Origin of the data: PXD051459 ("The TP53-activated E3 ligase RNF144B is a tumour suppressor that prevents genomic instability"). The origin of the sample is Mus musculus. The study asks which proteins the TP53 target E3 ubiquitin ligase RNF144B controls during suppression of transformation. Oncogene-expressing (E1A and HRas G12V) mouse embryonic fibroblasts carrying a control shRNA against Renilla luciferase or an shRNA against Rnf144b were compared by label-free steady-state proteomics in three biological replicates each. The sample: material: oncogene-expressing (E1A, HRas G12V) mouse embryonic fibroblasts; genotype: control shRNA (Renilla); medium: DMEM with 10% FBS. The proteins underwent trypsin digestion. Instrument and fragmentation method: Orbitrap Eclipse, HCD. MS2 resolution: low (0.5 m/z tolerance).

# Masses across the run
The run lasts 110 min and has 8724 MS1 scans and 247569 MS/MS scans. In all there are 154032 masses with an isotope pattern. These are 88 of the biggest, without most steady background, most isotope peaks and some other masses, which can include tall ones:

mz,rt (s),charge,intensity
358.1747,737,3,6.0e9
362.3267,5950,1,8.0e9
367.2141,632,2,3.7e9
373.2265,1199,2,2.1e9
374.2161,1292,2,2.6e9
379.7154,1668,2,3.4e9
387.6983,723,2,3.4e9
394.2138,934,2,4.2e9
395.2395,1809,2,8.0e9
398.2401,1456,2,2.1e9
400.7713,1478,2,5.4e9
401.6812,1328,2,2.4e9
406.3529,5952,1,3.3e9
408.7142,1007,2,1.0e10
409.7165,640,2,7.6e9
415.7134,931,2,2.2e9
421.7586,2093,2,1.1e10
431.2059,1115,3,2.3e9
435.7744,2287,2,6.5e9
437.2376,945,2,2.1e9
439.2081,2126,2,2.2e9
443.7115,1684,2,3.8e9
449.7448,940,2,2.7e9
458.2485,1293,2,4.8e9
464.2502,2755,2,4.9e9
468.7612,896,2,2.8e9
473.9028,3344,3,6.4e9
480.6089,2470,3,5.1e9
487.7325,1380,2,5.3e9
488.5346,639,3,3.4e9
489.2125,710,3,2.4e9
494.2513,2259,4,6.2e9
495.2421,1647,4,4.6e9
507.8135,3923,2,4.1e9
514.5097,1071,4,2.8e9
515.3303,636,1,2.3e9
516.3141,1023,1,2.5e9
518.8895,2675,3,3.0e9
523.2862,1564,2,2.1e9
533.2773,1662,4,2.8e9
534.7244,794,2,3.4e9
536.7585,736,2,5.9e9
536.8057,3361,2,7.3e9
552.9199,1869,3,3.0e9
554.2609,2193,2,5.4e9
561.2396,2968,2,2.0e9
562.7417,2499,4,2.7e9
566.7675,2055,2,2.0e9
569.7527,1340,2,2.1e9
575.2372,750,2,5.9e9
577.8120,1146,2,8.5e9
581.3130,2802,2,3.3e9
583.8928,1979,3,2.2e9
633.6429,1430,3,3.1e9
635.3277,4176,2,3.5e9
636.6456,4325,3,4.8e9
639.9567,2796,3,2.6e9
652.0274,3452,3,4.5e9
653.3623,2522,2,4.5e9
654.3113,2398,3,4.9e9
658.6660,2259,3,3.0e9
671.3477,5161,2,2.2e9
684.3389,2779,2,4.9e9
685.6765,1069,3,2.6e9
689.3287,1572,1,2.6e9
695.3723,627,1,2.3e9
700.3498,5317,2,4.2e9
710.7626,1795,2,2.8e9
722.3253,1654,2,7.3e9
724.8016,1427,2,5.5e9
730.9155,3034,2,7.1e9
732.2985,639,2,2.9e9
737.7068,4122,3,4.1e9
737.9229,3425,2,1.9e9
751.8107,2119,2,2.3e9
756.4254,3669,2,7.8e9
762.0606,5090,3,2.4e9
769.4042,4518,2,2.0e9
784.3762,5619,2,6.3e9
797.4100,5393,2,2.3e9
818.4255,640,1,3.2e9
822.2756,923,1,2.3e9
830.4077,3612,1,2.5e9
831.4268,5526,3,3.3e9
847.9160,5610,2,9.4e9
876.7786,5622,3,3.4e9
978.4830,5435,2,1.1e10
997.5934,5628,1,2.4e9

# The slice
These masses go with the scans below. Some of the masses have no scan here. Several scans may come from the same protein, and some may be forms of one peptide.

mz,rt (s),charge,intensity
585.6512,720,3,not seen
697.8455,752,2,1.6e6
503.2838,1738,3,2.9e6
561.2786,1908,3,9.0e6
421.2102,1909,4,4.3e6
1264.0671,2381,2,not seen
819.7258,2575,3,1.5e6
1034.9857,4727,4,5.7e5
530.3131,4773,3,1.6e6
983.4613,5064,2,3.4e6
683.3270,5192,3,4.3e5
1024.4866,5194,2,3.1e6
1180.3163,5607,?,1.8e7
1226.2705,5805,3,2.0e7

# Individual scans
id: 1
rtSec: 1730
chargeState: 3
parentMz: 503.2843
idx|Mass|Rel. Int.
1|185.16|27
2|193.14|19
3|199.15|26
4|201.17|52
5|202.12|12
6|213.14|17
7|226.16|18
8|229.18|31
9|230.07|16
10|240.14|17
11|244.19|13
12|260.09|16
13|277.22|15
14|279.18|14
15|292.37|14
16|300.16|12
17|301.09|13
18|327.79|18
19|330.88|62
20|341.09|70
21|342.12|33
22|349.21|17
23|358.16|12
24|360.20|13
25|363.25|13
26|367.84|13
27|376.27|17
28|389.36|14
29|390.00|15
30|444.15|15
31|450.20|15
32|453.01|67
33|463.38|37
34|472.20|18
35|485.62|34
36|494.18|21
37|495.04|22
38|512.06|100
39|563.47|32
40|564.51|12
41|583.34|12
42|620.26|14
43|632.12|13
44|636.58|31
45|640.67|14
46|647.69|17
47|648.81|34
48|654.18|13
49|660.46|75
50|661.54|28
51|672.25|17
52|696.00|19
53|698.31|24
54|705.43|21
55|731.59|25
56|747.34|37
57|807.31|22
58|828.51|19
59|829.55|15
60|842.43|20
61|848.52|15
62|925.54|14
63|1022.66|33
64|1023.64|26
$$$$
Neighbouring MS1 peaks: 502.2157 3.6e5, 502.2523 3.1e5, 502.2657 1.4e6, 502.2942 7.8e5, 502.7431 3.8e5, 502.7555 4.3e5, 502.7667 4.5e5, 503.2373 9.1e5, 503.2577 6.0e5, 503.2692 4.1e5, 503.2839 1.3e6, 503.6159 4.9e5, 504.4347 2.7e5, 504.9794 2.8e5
Match: VEEKPPPAPTITTK
Posterior probability: 0.99
Protein: Protein PRRC2C (Prrc2c, Q3TLH4)
Peak identities:
mz,ion
201.17,a(2)
229.18,b(2)
292.37,b(5)^2
330.88,y(6)^2
341.09,b(6)^2
349.21,y(3)
358.16,b(3)
389.36,b(7)^2
463.38,y(9)^2
512.06,y(10)^2
563.47,y(5)
564.51,y(5) 13C
583.34,b(5)
640.67,y(12)^2
660.46,y(6)
661.54,y(6) 13C
731.59,y(7)
828.51,y(8)
848.52,b(8)
925.54,y(9)
1022.66,y(10)
1023.64,y(10) 13C

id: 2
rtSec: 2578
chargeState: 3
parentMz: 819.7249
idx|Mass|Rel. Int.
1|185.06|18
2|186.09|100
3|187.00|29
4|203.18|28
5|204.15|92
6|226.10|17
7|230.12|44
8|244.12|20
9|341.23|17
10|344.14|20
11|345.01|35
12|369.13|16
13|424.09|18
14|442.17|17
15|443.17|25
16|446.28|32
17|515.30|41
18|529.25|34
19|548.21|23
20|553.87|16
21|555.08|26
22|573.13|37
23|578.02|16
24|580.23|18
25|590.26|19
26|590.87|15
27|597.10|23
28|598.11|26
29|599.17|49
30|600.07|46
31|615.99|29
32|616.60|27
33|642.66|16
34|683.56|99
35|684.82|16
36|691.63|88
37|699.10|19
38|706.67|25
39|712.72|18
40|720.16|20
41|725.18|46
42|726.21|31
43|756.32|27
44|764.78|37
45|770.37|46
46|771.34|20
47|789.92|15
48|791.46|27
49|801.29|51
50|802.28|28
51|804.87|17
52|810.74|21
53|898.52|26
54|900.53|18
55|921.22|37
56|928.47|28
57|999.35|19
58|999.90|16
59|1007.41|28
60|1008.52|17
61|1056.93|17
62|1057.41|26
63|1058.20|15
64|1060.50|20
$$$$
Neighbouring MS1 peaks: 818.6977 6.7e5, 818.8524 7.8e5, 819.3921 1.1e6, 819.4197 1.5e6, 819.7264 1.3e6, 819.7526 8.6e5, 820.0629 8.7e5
Match: TQDPSSPC(+57.02)TTPSPTTQSPAPSAIK with an M+1 precursor
Posterior probability: 0.99
Protein: Chromatin assembly factor 1 subunit B (Chaf1b, Q9D0N7)
Peak identities:
mz,ion
230.12,b(2)
345.01,b(3)
424.09,b(4)-18
442.17,b(4)
515.30,y(5)
529.25,b(5)
599.17,y(12)^2 or b(6)-17
683.56,y(7)
691.63,y(14)^2
770.37,y(8)
771.34,y(8) 13C
898.52,y(9)
921.22,y(18)^2
1056.93,y(21)^2
1057.41,b(10)-18

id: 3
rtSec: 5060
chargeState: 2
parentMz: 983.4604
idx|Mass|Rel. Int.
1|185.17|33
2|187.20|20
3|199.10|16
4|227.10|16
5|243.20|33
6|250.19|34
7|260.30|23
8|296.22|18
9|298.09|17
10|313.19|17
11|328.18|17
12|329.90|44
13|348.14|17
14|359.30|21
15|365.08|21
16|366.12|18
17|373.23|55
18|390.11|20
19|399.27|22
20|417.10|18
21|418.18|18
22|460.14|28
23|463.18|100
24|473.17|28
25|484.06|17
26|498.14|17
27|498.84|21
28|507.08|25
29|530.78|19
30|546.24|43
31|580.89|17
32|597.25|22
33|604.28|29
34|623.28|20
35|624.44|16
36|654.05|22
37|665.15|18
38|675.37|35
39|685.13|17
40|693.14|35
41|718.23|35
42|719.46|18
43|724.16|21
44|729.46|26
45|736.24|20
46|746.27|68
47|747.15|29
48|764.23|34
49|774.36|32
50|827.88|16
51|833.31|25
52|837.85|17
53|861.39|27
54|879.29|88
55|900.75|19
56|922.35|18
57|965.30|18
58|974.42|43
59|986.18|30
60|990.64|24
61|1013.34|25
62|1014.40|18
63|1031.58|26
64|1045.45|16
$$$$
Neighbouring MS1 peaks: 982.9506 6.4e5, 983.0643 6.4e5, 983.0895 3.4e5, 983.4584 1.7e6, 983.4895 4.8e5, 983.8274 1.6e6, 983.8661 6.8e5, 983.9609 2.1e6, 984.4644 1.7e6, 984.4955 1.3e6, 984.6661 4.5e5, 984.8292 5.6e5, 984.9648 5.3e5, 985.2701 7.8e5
Match: PSYDTEADPSEGLMNVLK
Posterior probability: 0.99
Protein: Calcyclin-binding protein (Cacybp, Q9CXW3)
Peak identities:
mz,ion
185.17,b(2)
348.14,b(3)
359.30,y(3)
463.18,b(4)
473.17,y(4)
546.24,b(5)-18
604.28,y(5)
665.15,a(6)
693.14,b(6)
736.24,a(7)
746.27,b(7)-18
747.15,b(7)-18 13C
764.23,b(7)
774.36,y(7)
879.29,b(8)
974.42,prec-18^2

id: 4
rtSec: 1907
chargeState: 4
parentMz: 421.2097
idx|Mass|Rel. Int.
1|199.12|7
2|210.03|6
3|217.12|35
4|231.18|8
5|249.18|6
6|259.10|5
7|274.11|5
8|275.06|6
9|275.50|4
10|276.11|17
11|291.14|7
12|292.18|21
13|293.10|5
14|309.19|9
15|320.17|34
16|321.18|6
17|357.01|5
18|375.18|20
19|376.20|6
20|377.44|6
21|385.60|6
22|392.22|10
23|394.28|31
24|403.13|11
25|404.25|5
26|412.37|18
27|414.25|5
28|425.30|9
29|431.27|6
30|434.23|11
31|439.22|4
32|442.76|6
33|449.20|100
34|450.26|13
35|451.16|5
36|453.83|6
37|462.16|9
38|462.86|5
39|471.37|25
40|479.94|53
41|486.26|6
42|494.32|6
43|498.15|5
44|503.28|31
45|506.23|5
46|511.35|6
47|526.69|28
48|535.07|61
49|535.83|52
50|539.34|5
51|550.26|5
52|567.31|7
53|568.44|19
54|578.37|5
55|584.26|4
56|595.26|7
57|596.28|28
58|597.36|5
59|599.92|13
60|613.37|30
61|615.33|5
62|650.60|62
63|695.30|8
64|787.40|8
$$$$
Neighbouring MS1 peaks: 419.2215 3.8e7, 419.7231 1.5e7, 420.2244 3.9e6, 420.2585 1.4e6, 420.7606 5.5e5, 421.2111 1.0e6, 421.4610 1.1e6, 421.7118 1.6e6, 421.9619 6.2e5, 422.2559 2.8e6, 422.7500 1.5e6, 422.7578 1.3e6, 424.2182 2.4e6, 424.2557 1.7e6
Match: RYEFQGNHFQVTR
Posterior probability: 0.99
Protein: Dipeptidyl peptidase 3 (Dpp3, Q99KK7)
Peak identities:
mz,ion
259.10,y(2)-17
276.11,y(2)
292.18,a(2)
320.17,b(2)
375.18,y(3)
376.20,y(3) 13C
394.28,y(6)^2
449.20,b(3)
450.26,b(3) 13C
479.94,y(8)^2
486.26,y(4)-17
503.28,y(4)
596.28,b(4)
597.36,b(4) 13C
787.40,y(6)

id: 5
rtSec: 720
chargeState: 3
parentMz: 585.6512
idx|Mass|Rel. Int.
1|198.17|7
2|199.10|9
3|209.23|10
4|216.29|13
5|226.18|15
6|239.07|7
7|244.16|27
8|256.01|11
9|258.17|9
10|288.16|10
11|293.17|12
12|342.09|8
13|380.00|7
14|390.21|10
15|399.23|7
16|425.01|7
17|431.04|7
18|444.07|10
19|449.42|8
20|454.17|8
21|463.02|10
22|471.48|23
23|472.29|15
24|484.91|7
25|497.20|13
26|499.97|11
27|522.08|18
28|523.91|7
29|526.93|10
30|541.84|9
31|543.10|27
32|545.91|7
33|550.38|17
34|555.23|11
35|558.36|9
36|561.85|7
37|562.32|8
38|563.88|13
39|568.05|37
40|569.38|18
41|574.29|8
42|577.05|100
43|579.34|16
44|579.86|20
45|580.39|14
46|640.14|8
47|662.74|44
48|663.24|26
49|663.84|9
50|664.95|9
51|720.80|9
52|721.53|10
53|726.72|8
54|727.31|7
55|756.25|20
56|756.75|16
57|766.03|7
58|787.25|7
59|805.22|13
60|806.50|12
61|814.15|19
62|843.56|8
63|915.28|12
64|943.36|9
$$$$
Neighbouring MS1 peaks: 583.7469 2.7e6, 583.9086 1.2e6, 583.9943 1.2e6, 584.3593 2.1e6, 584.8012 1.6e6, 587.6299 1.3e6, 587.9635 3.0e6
Match: AGSSKPEASRPLTTGAPK
Posterior probability: 0.85
Protein: NADH dehydrogenase (Ubiquinone) flavoprotein 3 (Ndufv3, Q91WP8)
Peak identities:
mz,ion
198.17,b(3)-18
216.29,b(5)^2 or b(3)
226.18,y(2)-18
244.16,y(2)
399.23,b(9)-18^2
431.04,b(5)
574.29,y(6)
579.86,prec-18^3
662.74,y(13)^2
720.80,b(15)^2
727.31,y(14)^2
756.25,b(16)^2
805.22,b(17)^2 or y(16)-18^2
814.15,y(16)^2

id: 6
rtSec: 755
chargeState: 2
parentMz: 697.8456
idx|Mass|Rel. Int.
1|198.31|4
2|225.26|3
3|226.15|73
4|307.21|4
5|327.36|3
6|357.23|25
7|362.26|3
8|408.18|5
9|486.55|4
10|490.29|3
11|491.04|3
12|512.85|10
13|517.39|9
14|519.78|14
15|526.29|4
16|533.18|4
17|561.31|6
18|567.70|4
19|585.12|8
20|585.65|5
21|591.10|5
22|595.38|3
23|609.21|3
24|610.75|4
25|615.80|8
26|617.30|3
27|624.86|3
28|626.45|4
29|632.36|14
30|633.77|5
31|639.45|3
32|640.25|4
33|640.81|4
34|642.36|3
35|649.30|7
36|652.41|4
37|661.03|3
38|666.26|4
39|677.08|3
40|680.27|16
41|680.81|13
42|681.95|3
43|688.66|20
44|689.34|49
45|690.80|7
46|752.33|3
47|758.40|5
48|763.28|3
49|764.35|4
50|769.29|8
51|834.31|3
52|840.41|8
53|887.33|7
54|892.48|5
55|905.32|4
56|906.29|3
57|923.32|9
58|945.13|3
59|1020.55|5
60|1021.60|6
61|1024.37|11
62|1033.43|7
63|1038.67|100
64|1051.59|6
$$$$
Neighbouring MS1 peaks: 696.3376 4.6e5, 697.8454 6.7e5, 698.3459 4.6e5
Match: PQMPTAHAAQSQK
Posterior probability: 0.99
Protein: Ubiquitin-associated protein 2 (Ubap2, Q91VX2)
Peak identities:
mz,ion
226.15,b(2)
357.23,b(3)
362.26,y(3)
490.29,y(4)
517.39,b(10)^2
519.78,y(10)^2
561.31,y(5)
585.12,y(11)^2
609.21,b(6)-17
615.80,b(12)-18^2
626.45,b(6)
632.36,y(6)
649.30,y(12)^2
689.34,prec-18^2
752.33,y(7)-17
763.28,b(7)
834.31,b(8)
840.41,y(8)
887.33,b(9)-18
1020.55,y(10)-18
1021.60,y(10)-17
1033.43,b(10)
1038.67,y(10)

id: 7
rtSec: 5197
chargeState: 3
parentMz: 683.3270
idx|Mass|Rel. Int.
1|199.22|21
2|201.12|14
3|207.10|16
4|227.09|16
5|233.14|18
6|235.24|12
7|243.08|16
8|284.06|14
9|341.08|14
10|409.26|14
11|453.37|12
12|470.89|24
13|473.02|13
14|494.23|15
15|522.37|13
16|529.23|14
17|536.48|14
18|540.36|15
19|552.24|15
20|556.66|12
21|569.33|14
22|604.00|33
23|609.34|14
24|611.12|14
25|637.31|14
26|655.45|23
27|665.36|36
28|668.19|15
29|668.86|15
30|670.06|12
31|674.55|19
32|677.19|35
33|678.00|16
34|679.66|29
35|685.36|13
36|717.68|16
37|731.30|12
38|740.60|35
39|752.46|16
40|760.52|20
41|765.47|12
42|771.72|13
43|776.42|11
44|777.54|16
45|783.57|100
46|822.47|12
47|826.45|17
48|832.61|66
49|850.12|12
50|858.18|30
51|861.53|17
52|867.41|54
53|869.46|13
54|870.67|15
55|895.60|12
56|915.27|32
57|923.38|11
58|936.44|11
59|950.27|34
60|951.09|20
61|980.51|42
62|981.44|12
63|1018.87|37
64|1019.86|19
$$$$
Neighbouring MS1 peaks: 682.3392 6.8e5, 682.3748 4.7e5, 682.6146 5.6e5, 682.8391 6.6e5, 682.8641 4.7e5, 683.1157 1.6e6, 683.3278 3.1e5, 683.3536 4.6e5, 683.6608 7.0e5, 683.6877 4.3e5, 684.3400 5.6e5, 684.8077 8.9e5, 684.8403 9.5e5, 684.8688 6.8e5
Match: LLGNMPENAQIDDDLFDK
Posterior probability: 0.99
Protein: Non-SMC condensin I complex, subunit G (Ncapg, E9PWG6)
Peak identities:
mz,ion
199.22,a(2)
227.09,b(2)
409.26,y(3)
470.89,b(9)^2
522.37,y(4)
529.23,b(5)
609.34,b(6)-17
637.31,y(5)
752.46,y(6)
760.52,y(13)^2
867.41,y(7)
869.46,b(8)
980.51,y(8)
981.44,y(8) 13C

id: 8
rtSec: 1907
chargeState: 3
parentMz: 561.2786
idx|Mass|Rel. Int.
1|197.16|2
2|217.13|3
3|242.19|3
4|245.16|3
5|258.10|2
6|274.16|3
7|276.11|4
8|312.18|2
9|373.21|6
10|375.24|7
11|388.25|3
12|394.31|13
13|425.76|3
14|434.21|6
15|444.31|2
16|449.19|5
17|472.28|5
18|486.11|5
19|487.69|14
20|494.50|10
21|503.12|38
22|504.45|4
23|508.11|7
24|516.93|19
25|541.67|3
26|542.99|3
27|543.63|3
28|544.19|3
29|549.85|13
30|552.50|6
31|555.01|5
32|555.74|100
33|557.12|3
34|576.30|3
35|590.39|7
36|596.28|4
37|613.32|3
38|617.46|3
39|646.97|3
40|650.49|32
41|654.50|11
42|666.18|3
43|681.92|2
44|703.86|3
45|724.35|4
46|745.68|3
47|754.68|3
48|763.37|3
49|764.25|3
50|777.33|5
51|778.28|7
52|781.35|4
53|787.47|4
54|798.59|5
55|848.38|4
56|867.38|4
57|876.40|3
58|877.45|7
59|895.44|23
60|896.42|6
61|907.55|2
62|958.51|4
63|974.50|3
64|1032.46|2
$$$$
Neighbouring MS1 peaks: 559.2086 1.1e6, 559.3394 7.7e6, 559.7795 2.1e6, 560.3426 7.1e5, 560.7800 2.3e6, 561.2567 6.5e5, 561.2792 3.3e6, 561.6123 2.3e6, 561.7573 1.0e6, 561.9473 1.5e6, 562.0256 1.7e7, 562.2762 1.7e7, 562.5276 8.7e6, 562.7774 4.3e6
Same neutral mass as scan 4, in a different charge state and at about the same time. The peaks in common include scan 4's b(3), b(4), y(2), y(3), y(6) and y(6)^2.
Match: RYEFQGNHFQVTR
Posterior probability: 0.99
Protein: Dipeptidyl peptidase 3 (Dpp3, Q99KK7)
Peak identities:
mz,ion
276.11,y(2)
375.24,y(3)
394.31,y(6)^2
449.19,b(3)
503.12,y(4) or b(12)^3
516.93,b(8)^2
590.39,b(9)^2
596.28,b(4)
617.46,y(10)^2
650.49,y(5)
654.50,b(10)^2
681.92,y(11)^2
703.86,b(11)^2
724.35,b(5)
781.35,b(6)
787.47,y(6)
877.45,b(7)-18
895.44,b(7)
896.42,b(7) 13C
958.51,y(8)
1032.46,b(8)

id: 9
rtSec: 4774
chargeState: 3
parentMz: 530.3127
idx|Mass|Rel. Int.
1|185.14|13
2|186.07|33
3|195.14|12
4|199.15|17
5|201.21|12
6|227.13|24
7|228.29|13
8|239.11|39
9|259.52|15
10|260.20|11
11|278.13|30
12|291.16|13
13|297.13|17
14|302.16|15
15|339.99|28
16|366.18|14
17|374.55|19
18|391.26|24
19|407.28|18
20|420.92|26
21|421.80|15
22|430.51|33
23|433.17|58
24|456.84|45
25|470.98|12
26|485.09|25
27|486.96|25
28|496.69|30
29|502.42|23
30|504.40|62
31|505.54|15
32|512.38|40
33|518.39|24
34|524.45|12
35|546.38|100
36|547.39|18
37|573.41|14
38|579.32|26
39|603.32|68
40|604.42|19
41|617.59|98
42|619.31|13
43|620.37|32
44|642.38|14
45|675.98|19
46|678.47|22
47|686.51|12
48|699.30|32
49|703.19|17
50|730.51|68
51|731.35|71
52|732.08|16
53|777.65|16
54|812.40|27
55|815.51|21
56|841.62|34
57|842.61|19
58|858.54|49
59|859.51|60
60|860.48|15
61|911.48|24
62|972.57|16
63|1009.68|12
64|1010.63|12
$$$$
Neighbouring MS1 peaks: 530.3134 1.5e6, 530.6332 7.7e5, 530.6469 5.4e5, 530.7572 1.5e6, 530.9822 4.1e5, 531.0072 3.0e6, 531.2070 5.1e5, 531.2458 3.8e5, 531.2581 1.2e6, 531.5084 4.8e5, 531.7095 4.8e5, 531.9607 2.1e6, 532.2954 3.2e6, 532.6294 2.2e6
Match: REFIGQQLILIMK
Posterior probability: 0.99
Protein: Non-SMC condensin I complex, subunit G (Ncapg, E9PWG6)
Peak identities:
mz,ion
260.20,y(2)-18
278.13,y(2)
302.16,b(5)^2
366.18,b(6)^2 or y(6)^2
391.26,y(3)
430.51,b(7)^2
433.17,b(3)
486.96,b(8)^2
504.40,y(4)
505.54,y(4) 13C
524.45,prec-18^3
546.38,b(4)
547.39,b(4) 13C
579.32,y(10)^2
603.32,b(5)
604.42,b(5) 13C
617.59,y(5)
730.51,y(6)
731.35,b(6)
858.54,y(7)
859.51,b(7)
860.48,b(7) 13C
972.57,b(8)

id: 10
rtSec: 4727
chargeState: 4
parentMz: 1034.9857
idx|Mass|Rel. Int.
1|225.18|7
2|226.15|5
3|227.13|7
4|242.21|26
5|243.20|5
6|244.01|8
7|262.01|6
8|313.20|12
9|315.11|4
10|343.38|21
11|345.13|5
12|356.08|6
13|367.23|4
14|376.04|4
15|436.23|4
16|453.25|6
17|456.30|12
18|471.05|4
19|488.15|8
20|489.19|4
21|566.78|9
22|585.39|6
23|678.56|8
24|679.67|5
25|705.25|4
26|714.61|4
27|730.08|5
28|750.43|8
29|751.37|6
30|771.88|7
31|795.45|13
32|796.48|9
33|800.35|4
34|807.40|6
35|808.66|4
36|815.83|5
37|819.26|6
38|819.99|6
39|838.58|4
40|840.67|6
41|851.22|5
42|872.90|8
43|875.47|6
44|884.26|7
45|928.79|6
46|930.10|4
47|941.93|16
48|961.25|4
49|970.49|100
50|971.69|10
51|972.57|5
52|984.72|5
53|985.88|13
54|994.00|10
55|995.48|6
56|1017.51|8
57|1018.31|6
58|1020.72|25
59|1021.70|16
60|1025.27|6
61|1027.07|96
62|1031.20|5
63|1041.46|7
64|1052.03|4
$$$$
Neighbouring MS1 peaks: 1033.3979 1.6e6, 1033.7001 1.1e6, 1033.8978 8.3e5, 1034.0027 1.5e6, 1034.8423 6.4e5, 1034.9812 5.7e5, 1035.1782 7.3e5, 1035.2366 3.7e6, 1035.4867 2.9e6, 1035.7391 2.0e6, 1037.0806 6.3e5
Match: LQAYLEDHAEEEANEEDVLGDETEEEEPKPIELPVK
Posterior probability: 0.90
Protein: SAP domain-containing ribonucleoprotein (Sarnp, Q9D1J3)
Peak identities:
mz,ion
225.18,b(2)-17
242.21,b(2)
313.20,b(3)
343.38,y(3)
456.30,y(4)
585.39,y(5)
795.45,y(7)
796.48,y(7) 13C
807.40,b(14)^2
970.49,b(8)
994.00,b(17)^2
1020.72,y(9)
1021.70,y(9) 13C
1041.46,b(9)

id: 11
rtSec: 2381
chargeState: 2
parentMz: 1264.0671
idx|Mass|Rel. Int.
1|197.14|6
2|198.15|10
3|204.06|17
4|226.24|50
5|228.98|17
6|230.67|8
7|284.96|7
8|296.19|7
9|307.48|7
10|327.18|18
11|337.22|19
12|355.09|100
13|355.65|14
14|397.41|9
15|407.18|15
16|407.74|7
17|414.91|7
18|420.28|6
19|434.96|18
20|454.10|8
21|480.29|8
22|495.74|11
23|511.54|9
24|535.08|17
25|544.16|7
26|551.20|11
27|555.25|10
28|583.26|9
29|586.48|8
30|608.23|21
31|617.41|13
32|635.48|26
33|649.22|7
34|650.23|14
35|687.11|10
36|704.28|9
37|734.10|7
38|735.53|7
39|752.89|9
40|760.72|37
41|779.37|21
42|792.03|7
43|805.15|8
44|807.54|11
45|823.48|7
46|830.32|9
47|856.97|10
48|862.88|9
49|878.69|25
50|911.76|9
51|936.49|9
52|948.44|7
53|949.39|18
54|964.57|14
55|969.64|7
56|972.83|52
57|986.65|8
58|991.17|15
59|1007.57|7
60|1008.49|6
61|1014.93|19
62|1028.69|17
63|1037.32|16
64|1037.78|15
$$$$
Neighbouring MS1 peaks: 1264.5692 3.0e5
Match: VEPQEPVVEPATENQESENNC(+57.02)K
Posterior probability: 0.90
Protein: Protein PRRC2C (Prrc2c, Q3TLH4)
Peak identities:
mz,ion
228.98,b(2)
454.10,b(4)
535.08,y(4)
555.25,a(5)
583.26,b(5)
734.10,y(6)-17
760.72,y(13)^2
779.37,b(7)
972.83,y(17)^2
1007.57,b(9)

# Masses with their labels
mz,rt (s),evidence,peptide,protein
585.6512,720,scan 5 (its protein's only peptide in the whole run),AGSSKPEASRPLTTGAPK,Ndufv3 (rests on one peptide)
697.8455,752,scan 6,PQMPTAHAAQSQK,Ubap2
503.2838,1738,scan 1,VEEKPPPAPTITTK,Prrc2c
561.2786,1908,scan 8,RYEFQGNHFQVTR,Dpp3
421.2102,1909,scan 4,RYEFQGNHFQVTR,Dpp3
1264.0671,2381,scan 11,VEPQEPVVEPATENQESENNC(+57.02)K,Prrc2c
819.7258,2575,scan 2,TQDPSSPC(+57.02)TTPSPTTQSPAPSAIK with an M+1 precursor,Chaf1b
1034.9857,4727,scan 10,LQAYLEDHAEEEANEEDVLGDETEEEEPKPIELPVK,Sarnp
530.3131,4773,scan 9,REFIGQQLILIMK,Ncapg
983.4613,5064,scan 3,PSYDTEADPSEGLMNVLK,Cacybp
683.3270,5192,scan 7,LLGNMPENAQIDDDLFDK,Ncapg
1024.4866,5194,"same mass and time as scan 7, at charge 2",LLGNMPENAQIDDDLFDK,Ncapg
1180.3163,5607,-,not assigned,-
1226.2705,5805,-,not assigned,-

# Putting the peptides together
- Scans 1 and 11: 2 peptides of Protein PRRC2C (Prrc2c, Q3TLH4). These scans cover residues 577-598 and 2814-2827 of its 2846 residues.
- Scans 7 and 9: 2 peptides of Non-SMC condensin I complex, subunit G (Ncapg, E9PWG6). These scans cover residues 125-142 and 398-410 of its 1004 residues.